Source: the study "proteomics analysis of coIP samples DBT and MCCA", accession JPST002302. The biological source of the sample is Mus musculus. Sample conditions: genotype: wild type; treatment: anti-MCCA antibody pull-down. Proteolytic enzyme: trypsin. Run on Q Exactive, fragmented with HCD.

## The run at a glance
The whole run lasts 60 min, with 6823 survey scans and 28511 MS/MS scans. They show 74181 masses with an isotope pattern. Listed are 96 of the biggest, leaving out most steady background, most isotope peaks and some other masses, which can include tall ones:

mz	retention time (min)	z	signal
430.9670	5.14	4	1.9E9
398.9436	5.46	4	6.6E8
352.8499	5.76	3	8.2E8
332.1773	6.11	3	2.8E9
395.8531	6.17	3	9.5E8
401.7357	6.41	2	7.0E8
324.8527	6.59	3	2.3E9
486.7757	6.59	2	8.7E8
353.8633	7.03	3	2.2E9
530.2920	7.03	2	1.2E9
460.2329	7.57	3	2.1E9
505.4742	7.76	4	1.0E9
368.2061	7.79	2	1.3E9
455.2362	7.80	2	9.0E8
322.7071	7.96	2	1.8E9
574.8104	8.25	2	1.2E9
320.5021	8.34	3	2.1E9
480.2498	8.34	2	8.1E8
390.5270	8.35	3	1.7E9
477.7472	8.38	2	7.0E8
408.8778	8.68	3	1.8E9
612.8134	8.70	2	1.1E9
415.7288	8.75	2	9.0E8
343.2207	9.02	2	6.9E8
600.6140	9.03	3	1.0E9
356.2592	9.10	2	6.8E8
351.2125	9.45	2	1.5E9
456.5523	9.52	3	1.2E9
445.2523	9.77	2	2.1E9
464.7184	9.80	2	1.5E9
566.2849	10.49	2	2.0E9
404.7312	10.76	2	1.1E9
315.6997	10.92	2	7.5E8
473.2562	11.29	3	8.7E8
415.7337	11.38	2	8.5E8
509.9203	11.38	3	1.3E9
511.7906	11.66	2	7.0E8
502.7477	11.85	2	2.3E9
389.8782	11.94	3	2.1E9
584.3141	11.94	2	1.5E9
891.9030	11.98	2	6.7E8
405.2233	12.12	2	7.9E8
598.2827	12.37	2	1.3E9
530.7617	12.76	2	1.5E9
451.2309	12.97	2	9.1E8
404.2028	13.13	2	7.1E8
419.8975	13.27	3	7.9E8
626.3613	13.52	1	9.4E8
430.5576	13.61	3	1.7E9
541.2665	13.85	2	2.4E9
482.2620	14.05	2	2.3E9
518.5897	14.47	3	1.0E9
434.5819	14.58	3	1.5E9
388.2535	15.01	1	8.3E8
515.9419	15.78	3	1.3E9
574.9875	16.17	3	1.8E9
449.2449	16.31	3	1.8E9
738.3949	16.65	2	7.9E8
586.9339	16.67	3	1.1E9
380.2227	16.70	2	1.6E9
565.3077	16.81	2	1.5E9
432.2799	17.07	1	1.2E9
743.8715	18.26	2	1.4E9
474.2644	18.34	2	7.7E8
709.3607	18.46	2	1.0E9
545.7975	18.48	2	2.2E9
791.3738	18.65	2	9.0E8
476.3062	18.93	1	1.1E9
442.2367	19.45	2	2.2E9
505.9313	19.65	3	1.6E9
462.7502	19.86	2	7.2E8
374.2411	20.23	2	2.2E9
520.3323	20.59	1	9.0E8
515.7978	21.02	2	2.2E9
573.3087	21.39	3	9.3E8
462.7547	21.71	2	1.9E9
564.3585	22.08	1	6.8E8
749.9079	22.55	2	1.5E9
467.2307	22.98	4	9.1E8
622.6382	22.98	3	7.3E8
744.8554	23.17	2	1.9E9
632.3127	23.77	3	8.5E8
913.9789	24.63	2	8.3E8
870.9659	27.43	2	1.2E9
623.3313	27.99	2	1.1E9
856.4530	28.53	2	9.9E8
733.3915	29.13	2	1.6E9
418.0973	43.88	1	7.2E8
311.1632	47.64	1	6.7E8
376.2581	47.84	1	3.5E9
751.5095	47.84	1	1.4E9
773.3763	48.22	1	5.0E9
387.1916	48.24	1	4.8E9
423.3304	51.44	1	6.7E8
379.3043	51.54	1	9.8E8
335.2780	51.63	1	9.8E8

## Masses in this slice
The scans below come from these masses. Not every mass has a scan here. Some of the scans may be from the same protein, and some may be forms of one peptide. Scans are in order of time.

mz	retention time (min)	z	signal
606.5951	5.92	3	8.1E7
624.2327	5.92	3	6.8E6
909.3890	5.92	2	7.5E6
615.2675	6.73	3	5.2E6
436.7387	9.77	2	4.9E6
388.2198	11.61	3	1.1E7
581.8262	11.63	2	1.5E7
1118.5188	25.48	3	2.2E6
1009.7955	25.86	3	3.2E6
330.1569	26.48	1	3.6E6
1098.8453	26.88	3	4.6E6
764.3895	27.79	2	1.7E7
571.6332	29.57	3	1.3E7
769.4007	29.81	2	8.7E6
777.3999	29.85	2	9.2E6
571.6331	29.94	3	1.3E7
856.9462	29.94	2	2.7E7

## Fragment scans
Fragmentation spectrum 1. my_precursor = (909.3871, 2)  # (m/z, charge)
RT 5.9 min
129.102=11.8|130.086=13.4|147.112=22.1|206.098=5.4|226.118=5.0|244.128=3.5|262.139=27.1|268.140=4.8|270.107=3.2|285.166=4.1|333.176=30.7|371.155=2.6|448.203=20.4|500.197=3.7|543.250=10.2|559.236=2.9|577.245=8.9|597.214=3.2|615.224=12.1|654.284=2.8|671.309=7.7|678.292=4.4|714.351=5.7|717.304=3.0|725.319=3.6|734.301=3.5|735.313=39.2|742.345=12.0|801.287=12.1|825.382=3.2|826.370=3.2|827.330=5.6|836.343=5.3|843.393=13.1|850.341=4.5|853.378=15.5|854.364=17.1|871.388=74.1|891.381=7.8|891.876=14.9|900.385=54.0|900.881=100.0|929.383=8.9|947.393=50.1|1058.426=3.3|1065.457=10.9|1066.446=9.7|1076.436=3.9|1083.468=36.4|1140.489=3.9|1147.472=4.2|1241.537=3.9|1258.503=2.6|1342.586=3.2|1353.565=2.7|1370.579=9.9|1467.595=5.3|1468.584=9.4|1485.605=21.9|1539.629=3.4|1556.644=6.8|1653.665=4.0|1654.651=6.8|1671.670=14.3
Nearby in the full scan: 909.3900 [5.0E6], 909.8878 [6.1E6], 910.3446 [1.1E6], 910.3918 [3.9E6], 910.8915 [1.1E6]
Ions assigned: y1-H2O = 129.102; y1-NH3 = 130.086; y1 = 147.112; y2-H2O = 244.128; y2 = 262.139; b2-NH3 = 268.140; int. PDG = 270.107; b2 = 285.166; y3 = 333.176; int. PDGT = 371.155; y4 = 448.203; int. PDGTE = 500.197; b4 = 543.250; y5-H2O = 559.236; y5 = 577.245; int. PDGTED = 615.224; b5-NH3 = 654.284; b5 = 671.309; y6 = 678.292; a6 = 714.351; y7-H2O = 717.304; b6-NH3 = 725.319; b13-H2O(2+) = 734.301; y7 = 735.313; b6 = 742.345; b15-H2O(2+) = 827.330; b15(2+) = 836.343; a7 = 843.393; y8 = 850.341; b7-H2O = 853.378; b7-NH3 = 854.364; b7 = 871.388; precursor-H2O(2+) = 900.385; precursor-NH3(2+) = 900.881; y9-H2O = 929.383; y9 = 947.393; y10-H2O = 1058.426; b9-H2O = 1065.457; b9-NH3 = 1066.446; y10 = 1076.436; b9 = 1083.468; b10 = 1140.489; y11 = 1147.472; b11 = 1241.537; y12-NH3 = 1258.503; a12 = 1342.586; b12 = 1370.579; b13-H2O = 1467.595; b13-NH3 = 1468.584; b13 = 1485.605; b14-NH3 = 1539.629; b14 = 1556.644; b15-H2O = 1653.665; b15-NH3 = 1654.651; b15 = 1671.670
Assignment: QREEQAEPDGTEDADK
Match confidence: 0.90

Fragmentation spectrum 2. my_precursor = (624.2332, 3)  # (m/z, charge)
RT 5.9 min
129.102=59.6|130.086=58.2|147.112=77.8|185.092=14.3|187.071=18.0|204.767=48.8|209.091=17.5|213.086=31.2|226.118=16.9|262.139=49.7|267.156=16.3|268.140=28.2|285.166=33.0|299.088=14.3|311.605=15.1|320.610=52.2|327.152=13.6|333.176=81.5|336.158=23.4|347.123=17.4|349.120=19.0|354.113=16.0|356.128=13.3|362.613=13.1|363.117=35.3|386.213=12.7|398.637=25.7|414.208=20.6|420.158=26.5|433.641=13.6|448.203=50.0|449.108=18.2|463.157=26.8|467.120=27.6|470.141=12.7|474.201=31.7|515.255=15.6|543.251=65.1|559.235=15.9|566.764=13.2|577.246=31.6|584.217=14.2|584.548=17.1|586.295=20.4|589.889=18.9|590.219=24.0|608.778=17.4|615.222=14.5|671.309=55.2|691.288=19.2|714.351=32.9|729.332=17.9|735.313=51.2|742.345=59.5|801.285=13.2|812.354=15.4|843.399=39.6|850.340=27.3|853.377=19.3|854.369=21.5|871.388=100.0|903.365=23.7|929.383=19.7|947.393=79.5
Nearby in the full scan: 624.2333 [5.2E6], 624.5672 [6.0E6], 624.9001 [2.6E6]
Ions assigned: none made
Assignment: unknown

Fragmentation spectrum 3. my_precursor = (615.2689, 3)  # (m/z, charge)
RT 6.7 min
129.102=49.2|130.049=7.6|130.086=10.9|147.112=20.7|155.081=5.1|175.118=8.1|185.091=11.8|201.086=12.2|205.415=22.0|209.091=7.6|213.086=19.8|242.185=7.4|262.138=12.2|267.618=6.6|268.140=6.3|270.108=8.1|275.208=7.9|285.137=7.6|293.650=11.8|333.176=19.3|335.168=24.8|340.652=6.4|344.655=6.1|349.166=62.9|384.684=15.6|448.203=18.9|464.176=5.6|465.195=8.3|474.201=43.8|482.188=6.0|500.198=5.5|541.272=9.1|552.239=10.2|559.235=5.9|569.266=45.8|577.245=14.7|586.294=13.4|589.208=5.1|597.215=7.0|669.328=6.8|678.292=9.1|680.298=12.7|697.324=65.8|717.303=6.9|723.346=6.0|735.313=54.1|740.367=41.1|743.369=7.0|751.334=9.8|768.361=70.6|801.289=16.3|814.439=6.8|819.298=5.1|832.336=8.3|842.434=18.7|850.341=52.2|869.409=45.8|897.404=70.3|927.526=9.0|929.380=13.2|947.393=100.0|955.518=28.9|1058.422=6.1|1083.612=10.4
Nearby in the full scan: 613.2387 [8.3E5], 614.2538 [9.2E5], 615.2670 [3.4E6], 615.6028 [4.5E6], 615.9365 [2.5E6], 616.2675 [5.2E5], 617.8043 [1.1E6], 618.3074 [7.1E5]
Compared with scan 1, this peptide measures about 26.03 Da heavier. Shared peaks include that scan's y2, y3, y4, y5, y6, y7, y8 and y9. Moved by the same mass: scan 1's b4 to 569.266, b5 to 697.324, b6 to 768.361, b7 to 897.404.
Ions assigned: y1-H2O = 129.102; y1-NH3 = 130.086; y1 = 147.112; b1 = 155.081; int. PD-CO = 185.091; int. AE = 201.086; int. PD = 213.086; y2 = 262.138; int. PDG = 270.108; b4(2+) = 285.137; y3 = 333.176; b5-NH3(2+) = 340.652; b5(2+) = 349.166; b6(2+) = 384.684; y4 = 448.203; y9-H2O(2+) = 465.195; y9(2+) = 474.201; int. PDGTE = 500.198; a4 = 541.272; b4-NH3 = 552.239; y5-H2O = 559.235; b4 = 569.266; y5 = 577.245; a5 = 669.328; y6 = 678.292; b5-NH3 = 680.298; b5 = 697.324; y7-H2O = 717.303; y7 = 735.313; a6 = 740.367; b6-NH3 = 751.334; b6 = 768.361; y8-H2O = 832.336; y8 = 850.341; a7 = 869.409; b7 = 897.404; y9-H2O = 929.380; y9 = 947.393; y10-H2O = 1058.422
Assignment: (+26)-QREEQAEPDGTEDADK
Match confidence: 0.85

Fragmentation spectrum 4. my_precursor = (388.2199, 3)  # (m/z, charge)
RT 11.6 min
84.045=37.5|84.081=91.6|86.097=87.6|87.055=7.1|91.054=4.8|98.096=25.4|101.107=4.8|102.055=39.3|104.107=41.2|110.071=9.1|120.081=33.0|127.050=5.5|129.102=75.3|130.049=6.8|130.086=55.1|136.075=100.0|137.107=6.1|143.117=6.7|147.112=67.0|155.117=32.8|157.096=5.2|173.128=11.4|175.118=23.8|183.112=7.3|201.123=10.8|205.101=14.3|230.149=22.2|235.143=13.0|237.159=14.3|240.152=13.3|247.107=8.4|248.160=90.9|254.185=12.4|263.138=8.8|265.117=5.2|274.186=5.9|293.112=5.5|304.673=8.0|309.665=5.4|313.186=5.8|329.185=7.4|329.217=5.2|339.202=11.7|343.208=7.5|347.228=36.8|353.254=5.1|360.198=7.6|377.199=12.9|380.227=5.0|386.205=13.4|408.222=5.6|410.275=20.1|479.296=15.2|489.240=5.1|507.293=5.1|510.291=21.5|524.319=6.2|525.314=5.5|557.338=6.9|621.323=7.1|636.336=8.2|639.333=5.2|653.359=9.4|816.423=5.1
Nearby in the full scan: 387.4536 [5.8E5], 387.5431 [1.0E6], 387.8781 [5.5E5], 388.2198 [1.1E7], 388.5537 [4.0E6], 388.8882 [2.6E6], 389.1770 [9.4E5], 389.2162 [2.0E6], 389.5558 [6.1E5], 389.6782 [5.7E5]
Ions assigned: E-H2O immonium = 84.045; K-NH3 immonium = 84.081; N immonium = 87.055; a1 = 98.096; K immonium = 101.107; E immonium = 102.055; y1-H2O = 129.102; y1-NH3 = 130.086; Y immonium = 136.075; y1 = 147.112; int. VG = 157.096; int. VT-CO = 173.128; int. VT-H2O = 183.112; int. VT = 201.123; y2-H2O = 230.149; int. YV-CO = 235.143; b2-NH3 = 237.159; y2 = 248.160; b2 = 254.185; int. YV = 263.138; int. EY-CO = 265.117; int. EY = 293.112; y3-H2O = 329.217; y3 = 347.228; b3 = 353.254; b4 = 410.275; b5-NH3 = 507.293; y4 = 510.291; b5 = 524.319; y5-H2O = 621.323; b6-NH3 = 636.336; y5 = 639.333; b6 = 653.359; b7 = 816.423
Assignment: (+26)-VKVGNEYVTK
Match confidence: 0.85

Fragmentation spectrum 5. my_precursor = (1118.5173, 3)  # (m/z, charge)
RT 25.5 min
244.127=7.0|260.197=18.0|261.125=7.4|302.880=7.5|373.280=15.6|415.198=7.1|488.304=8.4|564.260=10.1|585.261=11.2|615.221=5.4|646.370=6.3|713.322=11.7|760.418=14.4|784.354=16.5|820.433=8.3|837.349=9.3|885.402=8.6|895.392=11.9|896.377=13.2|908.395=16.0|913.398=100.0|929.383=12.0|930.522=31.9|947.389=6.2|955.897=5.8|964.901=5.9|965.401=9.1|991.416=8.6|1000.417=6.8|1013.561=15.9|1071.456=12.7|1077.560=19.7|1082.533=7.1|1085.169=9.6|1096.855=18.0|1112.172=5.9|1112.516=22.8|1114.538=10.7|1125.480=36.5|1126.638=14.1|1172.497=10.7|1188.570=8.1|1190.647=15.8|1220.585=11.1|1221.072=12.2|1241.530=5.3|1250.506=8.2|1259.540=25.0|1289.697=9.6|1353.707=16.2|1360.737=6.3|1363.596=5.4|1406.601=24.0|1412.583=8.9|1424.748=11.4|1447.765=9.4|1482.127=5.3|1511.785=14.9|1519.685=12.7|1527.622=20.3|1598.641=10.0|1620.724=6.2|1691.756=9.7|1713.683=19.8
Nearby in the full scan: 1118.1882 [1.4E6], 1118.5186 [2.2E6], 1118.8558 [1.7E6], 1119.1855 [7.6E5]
Ions assigned: none made
Assignment: no reliable match

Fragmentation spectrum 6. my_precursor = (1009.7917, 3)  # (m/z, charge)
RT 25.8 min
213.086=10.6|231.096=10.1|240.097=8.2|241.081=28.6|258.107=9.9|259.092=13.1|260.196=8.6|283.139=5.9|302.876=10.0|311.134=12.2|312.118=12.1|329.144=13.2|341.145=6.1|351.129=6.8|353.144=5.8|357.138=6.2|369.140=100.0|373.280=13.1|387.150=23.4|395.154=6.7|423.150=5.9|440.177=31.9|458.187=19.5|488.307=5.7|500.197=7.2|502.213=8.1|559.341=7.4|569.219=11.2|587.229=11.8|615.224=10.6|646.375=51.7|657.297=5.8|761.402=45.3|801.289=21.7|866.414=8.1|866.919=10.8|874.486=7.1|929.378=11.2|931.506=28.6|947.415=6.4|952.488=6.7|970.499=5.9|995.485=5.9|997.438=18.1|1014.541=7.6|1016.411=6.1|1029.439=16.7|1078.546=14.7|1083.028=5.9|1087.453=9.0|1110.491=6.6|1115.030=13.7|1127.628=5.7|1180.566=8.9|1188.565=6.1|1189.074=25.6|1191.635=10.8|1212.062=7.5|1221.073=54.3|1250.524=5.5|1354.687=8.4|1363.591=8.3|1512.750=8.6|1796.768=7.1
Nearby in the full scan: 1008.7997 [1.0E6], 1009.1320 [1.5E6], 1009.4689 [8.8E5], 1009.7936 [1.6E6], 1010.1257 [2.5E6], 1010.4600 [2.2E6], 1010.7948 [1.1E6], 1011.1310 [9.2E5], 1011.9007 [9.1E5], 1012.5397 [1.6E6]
Ions assigned: int. PD = 213.086; a2 = 231.096; int. EQ-H2O = 240.097; b2-H2O = 241.081; int. EQ = 258.107; b2 = 259.092; y2 = 260.196; int. EQA-H2O = 311.134; int. EQA = 329.144; b3-H2O = 369.140; y3 = 373.280; b3 = 387.150; b4-H2O = 440.177; b4 = 458.187; y4 = 488.307; int. PDGTE = 500.197; y5 = 559.341; b5-H2O = 569.219; b5 = 587.229; int. PDGTED = 615.224; y6 = 646.375; y7 = 761.402; y8 = 874.486; y9 = 931.506; y10-CH4SO = 1014.541; y10 = 1078.546; y21-CH4SO(2+) = 1083.028; y21(2+) = 1115.030; y11-CH4SO = 1127.628; y23-CH4SO(2+) = 1189.074; y11 = 1191.635; y23-H2O(2+) = 1212.062; y23(2+) = 1221.073; y12 = 1354.687; y14 = 1512.750
Assignment: EEQAEPDGTEDADKSAYLM(ox)GLN(deam)SADLLK
Match confidence: 0.99

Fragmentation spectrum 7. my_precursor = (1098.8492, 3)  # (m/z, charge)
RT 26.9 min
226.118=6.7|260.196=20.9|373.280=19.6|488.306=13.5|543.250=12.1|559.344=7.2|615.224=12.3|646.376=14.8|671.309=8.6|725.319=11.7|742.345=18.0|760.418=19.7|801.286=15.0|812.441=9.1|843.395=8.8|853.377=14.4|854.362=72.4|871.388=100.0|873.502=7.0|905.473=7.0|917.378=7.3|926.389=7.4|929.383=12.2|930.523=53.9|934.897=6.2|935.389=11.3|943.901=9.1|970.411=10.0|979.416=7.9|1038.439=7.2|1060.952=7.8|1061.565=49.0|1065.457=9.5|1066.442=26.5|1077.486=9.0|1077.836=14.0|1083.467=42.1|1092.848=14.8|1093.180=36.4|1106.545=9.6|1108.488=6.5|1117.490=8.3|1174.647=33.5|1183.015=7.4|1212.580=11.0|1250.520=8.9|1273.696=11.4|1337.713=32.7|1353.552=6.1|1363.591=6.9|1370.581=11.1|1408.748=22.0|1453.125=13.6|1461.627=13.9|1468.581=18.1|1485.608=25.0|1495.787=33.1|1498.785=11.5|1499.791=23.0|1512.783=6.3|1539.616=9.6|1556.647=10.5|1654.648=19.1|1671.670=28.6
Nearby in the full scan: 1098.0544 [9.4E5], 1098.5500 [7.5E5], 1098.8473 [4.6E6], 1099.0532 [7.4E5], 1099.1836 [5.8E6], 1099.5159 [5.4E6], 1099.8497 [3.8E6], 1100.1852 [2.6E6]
Compared with scan 1, this peptide measures about 1476.77 Da heavier. Recurring here: that scan's b5, b6, b7, b9, b12, b13, b14 and b15.
Ions assigned: y2 = 260.196; y3 = 373.280; y4 = 488.306; b4 = 543.250; y5 = 559.344; int. PDGTED = 615.224; y6 = 646.376; b5 = 671.309; b6-NH3 = 725.319; b6 = 742.345; y7 = 760.418; y15(2+) = 812.441; a7 = 843.395; b7-H2O = 853.377; b7-NH3 = 854.362; b7 = 871.388; y8 = 873.502; y17(2+) = 905.473; y9 = 930.523; b17-H2O(2+) = 934.897; b17-NH3(2+) = 935.389; b17(2+) = 943.901; b18-H2O(2+) = 970.411; b18(2+) = 979.416; b19(2+) = 1060.952; y10 = 1061.565; b9-H2O = 1065.457; b9-NH3 = 1066.442; b9 = 1083.467; precursor-H2O(3+) = 1092.848; precursor-NH3(3+) = 1093.180; y21(2+) = 1106.545; b20-H2O(2+) = 1108.488; b20(2+) = 1117.490; y11 = 1174.647; b21(2+) = 1183.015; y23(2+) = 1212.580; y12 = 1337.713; b12-NH3 = 1353.552; b12 = 1370.581; y13 = 1408.748; b27-NH3(2+) = 1453.125; b27(2+) = 1461.627; b13-NH3 = 1468.581; b13 = 1485.608; y14 = 1495.787; b14-NH3 = 1539.616; b14 = 1556.647; b15-NH3 = 1654.648; b15 = 1671.670
Assignment: QREEQAEPDGTEDADKSAYLMGLNSADLLK
Match confidence: 0.99

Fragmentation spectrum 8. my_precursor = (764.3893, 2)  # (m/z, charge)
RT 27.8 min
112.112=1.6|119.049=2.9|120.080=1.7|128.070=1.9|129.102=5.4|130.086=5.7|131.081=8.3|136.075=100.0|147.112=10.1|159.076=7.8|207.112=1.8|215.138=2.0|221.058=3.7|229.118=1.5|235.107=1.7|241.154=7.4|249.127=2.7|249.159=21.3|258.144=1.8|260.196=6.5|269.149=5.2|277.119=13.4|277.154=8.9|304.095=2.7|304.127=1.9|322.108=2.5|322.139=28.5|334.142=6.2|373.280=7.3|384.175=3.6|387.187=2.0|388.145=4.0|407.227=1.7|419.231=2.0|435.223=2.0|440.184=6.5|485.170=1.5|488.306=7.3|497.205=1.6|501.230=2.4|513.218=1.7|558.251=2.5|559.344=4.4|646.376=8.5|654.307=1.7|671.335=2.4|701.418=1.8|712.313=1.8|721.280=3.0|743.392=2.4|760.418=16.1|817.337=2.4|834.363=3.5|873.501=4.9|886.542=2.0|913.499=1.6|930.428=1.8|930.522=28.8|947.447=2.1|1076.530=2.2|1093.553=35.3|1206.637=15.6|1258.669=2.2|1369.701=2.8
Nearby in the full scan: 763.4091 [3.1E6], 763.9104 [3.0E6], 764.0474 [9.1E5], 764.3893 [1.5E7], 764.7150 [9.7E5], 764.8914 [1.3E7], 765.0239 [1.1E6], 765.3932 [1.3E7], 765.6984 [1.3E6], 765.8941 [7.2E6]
Against scan 7, this peptide measures about 1766.76 Da lighter. Recurring here: that scan's y2, y3, y4, y5, y6, y7, y8 and y9.
Ions assigned: y1-H2O = 129.102; y1-NH3 = 130.086; a2 = 131.081; Y immonium = 136.075; y1 = 147.112; b2 = 159.076; int. AY-CO = 207.112; int. M(diox)G = 221.058; int. DL = 229.118; int. AY = 235.107; int. LM(diox)-CO = 249.127; int. YL-CO = 249.159; y2 = 260.196; int. LM(diox) = 277.119; int. YL = 277.154; b3-H2O = 304.127; b3 = 322.139; int. LM(diox)G = 334.142; y3 = 373.280; int. SADL = 387.187; int. NSAD = 388.145; a4 = 407.227; b4 = 435.223; int. YLM(diox) = 440.184; y4 = 488.306; int. YLM(diox)G = 497.205; y5 = 559.344; y6 = 646.376; y7-NH3 = 743.392; y7 = 760.418; y8 = 873.501; y9-NH3 = 913.499; y9 = 930.522; y10-NH3 = 1076.530; y10 = 1093.553; y11 = 1206.637; y12 = 1369.701
Assignment: SAYLM(diox)GLNSADLLK
Match confidence: 0.90

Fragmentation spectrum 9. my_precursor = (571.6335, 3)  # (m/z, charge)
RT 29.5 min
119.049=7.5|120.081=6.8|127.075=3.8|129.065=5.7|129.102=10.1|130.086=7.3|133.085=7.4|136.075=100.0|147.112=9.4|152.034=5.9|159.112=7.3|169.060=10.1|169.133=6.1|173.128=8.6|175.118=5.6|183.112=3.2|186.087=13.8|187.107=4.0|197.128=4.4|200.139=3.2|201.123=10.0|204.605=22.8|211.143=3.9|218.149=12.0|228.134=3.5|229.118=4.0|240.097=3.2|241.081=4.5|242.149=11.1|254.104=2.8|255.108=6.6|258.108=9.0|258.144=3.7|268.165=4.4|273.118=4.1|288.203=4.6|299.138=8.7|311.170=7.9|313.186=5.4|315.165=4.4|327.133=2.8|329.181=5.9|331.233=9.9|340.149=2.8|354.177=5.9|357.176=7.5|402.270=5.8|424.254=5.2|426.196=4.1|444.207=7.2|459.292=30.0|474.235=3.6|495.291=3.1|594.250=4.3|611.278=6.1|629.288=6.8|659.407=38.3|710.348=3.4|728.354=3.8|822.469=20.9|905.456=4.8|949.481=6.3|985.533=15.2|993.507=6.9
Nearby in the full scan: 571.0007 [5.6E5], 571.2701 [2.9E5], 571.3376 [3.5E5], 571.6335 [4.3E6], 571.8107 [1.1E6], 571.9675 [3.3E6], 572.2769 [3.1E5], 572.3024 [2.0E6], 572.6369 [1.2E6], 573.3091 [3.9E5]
Ions assigned: int. GA = 129.065; y1-H2O = 129.102; y1-NH3 = 130.086; Y immonium = 136.075; y1 = 147.112; int. SV-CO = 159.112; b2-NH3 = 169.060; b2 = 186.087; int. SV = 187.107; y2-H2O = 200.139; y2-NH3 = 201.123; y2 = 218.149; int. VQ = 228.134; int. Q(deam)V = 229.118; int. IGA = 242.149; b3-H2O = 255.108; int. QQ(deam) = 258.108; int. SIG = 258.144; b3 = 273.118; int. YY-CO = 299.138; int. GALA = 313.186; int. QSV = 315.165; int. YY = 327.133; int. SIGA = 329.181; y3 = 331.233; b4-H2O = 354.177; int. VQQ(deam) = 357.176; y4 = 402.270; int. SVQQ(deam) = 444.207; y5 = 459.292; b6-H2O = 611.278; b6 = 629.288; y7 = 659.407; b7-H2O = 710.348; b7 = 728.354; y8 = 822.469; y9 = 985.533
Assignment: GQSVQQ(deam)VYYSIGALAK
Match confidence: 0.55
Other contenders: GQSVQ(deam)QVYYSIGALAK (confidence 0.45)

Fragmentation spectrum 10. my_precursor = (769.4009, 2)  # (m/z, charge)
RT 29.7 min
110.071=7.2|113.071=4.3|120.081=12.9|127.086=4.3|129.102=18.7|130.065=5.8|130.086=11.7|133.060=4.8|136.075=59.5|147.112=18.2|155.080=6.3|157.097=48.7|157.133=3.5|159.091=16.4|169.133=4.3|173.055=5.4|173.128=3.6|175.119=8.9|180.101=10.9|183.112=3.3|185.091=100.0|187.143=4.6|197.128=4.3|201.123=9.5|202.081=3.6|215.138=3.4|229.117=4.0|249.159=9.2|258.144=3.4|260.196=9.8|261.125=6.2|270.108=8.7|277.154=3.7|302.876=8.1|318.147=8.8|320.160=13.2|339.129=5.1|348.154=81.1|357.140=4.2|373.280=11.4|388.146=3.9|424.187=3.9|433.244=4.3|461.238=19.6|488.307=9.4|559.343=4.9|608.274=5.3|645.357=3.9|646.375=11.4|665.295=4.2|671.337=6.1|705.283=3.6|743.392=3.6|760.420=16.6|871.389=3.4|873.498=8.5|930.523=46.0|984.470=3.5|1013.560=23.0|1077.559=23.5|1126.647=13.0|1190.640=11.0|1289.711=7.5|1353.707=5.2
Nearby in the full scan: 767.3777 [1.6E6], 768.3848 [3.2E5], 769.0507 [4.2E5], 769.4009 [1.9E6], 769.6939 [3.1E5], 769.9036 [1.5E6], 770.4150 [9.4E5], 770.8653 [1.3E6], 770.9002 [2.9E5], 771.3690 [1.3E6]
Relative to scan 8, the neutral mass is about 10.02 Da heavier. Recurring here: scan 8's y2, y3, y4, y5, y6, y7, y8 and y9.
Ions assigned: y1-H2O = 129.102; y1-NH3 = 130.086; Y immonium = 136.075; y1 = 147.112; a2 = 157.097; b2 = 185.091; int. DL-CO = 201.123; int. NS = 202.081; int. DL = 229.117; int. YL-CO = 249.159; y2 = 260.196; int. LM(ox) = 261.125; int. YL = 277.154; int. LM(ox)G = 318.147; a3 = 320.160; b3 = 348.154; y3 = 373.280; int. NSAD = 388.146; int. YLM(ox) = 424.187; a4 = 433.244; b4 = 461.238; y4 = 488.307; y5 = 559.343; b5 = 608.274; y6 = 646.375; b6 = 665.295; y7-NH3 = 743.392; y7 = 760.420; y8 = 873.498; y9 = 930.523; y10-CH4SO = 1013.560; y10 = 1077.559; y11-CH4SO = 1126.647; y11 = 1190.640; y12-CH4SO = 1289.711; y12 = 1353.707
Assignment: (+26)-SAYLM(ox)GLNSADLLK
Match confidence: 0.85

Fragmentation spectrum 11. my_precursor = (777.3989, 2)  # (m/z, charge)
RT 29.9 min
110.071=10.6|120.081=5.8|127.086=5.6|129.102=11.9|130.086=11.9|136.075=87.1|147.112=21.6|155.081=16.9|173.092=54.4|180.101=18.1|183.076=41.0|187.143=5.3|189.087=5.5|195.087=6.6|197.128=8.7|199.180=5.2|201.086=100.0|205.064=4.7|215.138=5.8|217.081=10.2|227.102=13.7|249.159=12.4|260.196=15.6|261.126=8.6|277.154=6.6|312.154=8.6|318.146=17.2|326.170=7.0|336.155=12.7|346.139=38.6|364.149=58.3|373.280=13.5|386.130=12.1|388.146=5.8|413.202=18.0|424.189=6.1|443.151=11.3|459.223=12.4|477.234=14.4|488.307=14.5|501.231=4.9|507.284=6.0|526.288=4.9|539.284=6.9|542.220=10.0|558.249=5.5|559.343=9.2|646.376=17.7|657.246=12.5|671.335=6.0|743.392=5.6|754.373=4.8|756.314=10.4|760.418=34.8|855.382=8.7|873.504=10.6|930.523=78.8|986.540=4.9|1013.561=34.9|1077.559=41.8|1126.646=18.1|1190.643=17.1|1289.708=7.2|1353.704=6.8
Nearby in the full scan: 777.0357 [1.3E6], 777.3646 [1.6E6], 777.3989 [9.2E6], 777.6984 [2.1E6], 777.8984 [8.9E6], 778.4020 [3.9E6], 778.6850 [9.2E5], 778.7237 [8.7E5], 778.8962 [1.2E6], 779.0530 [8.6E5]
Against scan 10, the neutral mass is about 16.00 Da heavier. Recurring here: that scan's y5, y6, y7, y8, y9, y10, y11 and y12. Shifted by that mass: scan 10's b2 to 201.086, b3 to 364.149, b4 to 477.234.
Ions assigned: y1-H2O = 129.102; y1-NH3 = 130.086; Y immonium = 136.075; y1 = 147.112; a2 = 173.092; b2-H2O = 183.076; b2 = 201.086; int. M(ox)G = 205.064; int. YL-CO = 249.159; y2 = 260.196; int. LM(ox) = 261.126; int. YL = 277.154; int. LM(ox)G = 318.146; a3 = 336.155; b3-H2O = 346.139; b3 = 364.149; y3 = 373.280; int. NSAD = 388.146; int. YLM(ox) = 424.189; b4-H2O = 459.223; b4 = 477.234; y4 = 488.307; y10-CH4SO(2+) = 507.284; y10(2+) = 539.284; y5 = 559.343; y6 = 646.376; y7-NH3 = 743.392; y7 = 760.418; y8 = 873.504; y9 = 930.523; y10-CH4SO = 1013.561; y10 = 1077.559; y11-CH4SO = 1126.646; y11 = 1190.643; y12-CH4SO = 1289.708; y12 = 1353.704
Assignment: (ac)-SAYLM(ox)GLNSADLLK
Match confidence: 0.80

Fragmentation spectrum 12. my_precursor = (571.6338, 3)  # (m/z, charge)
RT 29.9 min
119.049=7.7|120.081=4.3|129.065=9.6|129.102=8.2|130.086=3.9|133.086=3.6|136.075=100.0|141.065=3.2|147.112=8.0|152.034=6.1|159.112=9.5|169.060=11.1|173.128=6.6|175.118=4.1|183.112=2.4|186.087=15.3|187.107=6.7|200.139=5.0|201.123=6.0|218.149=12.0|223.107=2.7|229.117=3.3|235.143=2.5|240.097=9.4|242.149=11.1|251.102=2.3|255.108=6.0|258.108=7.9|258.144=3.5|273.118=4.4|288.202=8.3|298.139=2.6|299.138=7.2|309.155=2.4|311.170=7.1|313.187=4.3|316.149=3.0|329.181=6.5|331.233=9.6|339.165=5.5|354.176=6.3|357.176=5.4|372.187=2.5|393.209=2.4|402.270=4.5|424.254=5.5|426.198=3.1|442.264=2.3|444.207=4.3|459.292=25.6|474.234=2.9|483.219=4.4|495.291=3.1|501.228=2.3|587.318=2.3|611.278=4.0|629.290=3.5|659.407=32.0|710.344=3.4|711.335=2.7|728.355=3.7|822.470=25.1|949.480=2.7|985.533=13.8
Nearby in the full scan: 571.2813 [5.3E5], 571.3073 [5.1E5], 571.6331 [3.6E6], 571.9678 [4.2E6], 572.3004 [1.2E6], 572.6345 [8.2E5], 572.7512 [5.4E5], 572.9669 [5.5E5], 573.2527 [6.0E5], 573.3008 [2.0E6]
Ions assigned: int. GA = 129.065; y1-H2O = 129.102; y1-NH3 = 130.086; Y immonium = 136.075; y1 = 147.112; int. SV-CO = 159.112; b2-NH3 = 169.060; b2 = 186.087; int. SV = 187.107; y2-H2O = 200.139; y2-NH3 = 201.123; y2 = 218.149; int. YS-CO = 223.107; int. VQ(deam) = 229.117; int. IGA = 242.149; int. YS = 251.102; b3-H2O = 255.108; int. Q(deam)Q = 258.108; int. SIG = 258.144; b3 = 273.118; int. SVQ(deam)-H2O = 298.139; int. GALA = 313.187; int. SVQ(deam) = 316.149; int. SIGA = 329.181; y3 = 331.233; b4-H2O = 354.176; int. VQ(deam)Q = 357.176; b4 = 372.187; y4 = 402.270; int. VYY = 426.198; y5-NH3 = 442.264; int. QSVQ(deam) = 444.207; y5 = 459.292; b5-H2O = 483.219; b5 = 501.228; b6-H2O = 611.278; b6 = 629.290; y7 = 659.407; b7-H2O = 710.344; b7-NH3 = 711.335; b7 = 728.355; y8 = 822.470; y9 = 985.533
Assignment: GQSVQ(deam)QVYYSIGALAK
Match confidence: 0.95

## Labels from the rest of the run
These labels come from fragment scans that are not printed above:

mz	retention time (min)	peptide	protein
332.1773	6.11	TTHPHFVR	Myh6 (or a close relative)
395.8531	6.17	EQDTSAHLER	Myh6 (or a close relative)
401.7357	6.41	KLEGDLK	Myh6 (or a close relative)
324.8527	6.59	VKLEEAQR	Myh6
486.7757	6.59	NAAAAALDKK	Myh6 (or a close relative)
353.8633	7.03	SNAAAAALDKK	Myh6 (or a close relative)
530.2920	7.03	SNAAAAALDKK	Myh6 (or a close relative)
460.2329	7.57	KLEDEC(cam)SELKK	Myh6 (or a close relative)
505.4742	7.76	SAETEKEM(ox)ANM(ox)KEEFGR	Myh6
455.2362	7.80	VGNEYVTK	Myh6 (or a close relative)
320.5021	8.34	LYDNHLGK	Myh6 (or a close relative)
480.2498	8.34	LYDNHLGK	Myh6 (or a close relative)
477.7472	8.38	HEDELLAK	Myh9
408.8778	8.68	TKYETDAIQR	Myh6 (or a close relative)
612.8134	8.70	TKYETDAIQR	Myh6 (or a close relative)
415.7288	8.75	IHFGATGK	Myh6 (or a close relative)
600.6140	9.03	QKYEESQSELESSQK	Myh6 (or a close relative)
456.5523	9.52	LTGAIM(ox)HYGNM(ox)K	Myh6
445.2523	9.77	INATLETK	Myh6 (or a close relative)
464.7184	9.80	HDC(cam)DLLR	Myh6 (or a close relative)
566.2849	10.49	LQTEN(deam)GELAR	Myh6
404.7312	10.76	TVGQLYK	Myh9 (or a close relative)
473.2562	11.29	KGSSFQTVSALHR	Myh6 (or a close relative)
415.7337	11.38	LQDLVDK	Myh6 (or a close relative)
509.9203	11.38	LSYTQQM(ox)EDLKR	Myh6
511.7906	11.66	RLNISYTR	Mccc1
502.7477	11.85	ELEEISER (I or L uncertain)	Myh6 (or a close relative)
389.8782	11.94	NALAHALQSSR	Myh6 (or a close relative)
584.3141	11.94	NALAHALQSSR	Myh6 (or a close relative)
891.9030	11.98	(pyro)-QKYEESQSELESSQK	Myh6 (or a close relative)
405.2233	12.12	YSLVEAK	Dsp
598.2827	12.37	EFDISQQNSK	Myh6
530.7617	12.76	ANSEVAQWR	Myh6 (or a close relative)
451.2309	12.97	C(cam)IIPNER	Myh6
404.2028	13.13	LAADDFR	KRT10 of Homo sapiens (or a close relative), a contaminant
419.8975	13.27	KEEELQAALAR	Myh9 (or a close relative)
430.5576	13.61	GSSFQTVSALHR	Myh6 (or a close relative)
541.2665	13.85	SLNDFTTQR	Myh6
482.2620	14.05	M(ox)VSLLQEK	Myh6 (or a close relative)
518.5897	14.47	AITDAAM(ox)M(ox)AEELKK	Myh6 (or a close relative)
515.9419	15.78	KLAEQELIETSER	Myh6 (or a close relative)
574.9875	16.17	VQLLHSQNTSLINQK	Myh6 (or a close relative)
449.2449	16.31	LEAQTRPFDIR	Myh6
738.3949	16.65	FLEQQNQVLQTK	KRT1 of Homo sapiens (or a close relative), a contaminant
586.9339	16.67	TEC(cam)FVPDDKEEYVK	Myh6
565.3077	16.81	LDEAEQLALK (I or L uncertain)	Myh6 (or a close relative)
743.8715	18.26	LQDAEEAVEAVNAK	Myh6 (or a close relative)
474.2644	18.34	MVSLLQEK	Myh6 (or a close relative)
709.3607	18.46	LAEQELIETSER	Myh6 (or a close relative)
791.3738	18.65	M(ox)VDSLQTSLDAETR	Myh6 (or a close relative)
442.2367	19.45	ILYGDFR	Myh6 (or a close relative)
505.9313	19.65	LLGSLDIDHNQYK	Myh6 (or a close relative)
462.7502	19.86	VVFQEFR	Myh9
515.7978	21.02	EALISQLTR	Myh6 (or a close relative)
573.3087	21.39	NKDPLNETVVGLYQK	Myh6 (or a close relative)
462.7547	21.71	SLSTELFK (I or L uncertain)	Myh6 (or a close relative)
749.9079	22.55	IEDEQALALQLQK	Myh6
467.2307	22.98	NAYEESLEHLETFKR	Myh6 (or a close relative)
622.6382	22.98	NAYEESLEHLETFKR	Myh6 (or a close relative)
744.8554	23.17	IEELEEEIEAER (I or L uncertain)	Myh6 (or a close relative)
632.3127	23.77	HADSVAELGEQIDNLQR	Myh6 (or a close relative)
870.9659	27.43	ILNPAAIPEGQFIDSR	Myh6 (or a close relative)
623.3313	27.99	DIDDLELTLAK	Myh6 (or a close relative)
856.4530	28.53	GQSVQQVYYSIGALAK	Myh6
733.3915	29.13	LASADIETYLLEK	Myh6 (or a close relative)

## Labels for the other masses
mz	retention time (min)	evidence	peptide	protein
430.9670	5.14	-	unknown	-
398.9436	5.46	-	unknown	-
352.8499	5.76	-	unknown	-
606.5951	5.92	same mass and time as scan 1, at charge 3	QREEQAEPDGTEDADK	Myh6
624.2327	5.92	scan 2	unknown	-
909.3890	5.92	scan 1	QREEQAEPDGTEDADK	Myh6
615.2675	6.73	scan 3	(+26)-QREEQAEPDGTEDADK	Myh6
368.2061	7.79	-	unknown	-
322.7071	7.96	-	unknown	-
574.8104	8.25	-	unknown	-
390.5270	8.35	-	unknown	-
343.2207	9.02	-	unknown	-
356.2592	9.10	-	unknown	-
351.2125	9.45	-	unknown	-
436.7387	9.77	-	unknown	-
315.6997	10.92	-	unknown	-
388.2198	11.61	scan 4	(+26)-VKVGNEYVTK	Myh6 (or a close relative)
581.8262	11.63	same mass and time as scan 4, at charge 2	(+26)-VKVGNEYVTK	Myh6 (or a close relative)
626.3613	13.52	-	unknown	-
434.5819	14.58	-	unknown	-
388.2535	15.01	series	probably a PEG-type polymer or detergent, one of a series 44.026 Da apart in neutral mass	-
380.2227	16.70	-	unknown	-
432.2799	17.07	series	probably a PEG-type polymer or detergent, one of a series 44.026 Da apart in neutral mass	-
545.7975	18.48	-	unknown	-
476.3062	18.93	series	probably a PEG-type polymer or detergent, one of a series 44.026 Da apart in neutral mass	-
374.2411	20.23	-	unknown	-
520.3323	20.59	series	probably a PEG-type polymer or detergent, one of a series 44.026 Da apart in neutral mass	-
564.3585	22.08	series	probably a PEG-type polymer or detergent, one of a series 44.026 Da apart in neutral mass	-
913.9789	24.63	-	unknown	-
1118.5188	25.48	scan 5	unknown	-
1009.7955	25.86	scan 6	EEQAEPDGTEDADKSAYLM(ox)GLN(deam)SADLLK	Myh6
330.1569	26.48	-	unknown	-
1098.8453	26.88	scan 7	QREEQAEPDGTEDADKSAYLMGLNSADLLK	Myh6
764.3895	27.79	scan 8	SAYLM(diox)GLNSADLLK	Myh6 (or a close relative)
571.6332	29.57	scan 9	GQSVQQ(deam)VYYSIGALAK (site uncertain)	Myh6
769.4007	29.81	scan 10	(+26)-SAYLM(ox)GLNSADLLK	Myh6 (or a close relative)
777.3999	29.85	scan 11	(ac)-SAYLM(ox)GLNSADLLK (uncertain)	Myh6 (or a close relative), if the peptide is right
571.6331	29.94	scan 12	GQSVQ(deam)QVYYSIGALAK	Myh6
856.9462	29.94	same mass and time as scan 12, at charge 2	GQSVQ(deam)QVYYSIGALAK	Myh6
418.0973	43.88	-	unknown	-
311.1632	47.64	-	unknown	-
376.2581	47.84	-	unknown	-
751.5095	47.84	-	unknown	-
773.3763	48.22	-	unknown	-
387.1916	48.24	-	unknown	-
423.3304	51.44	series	probably a PEG-type polymer or detergent, one of a series 44.026 Da apart in neutral mass	-
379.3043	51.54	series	probably a PEG-type polymer or detergent, one of a series 44.026 Da apart in neutral mass	-
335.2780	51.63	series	probably a PEG-type polymer or detergent, one of a series 44.026 Da apart in neutral mass	-

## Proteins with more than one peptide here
- Scans 1, 3, 4, 6, 7, 8, 9, 10 and 12: 6 peptides of Myosin-6 (Myh6, Q02566). These scans cover residues 369-398 and 405-430 of its 1938 residues. 2 of the peptides could also come from a close relative. Scan 11 may belong here too.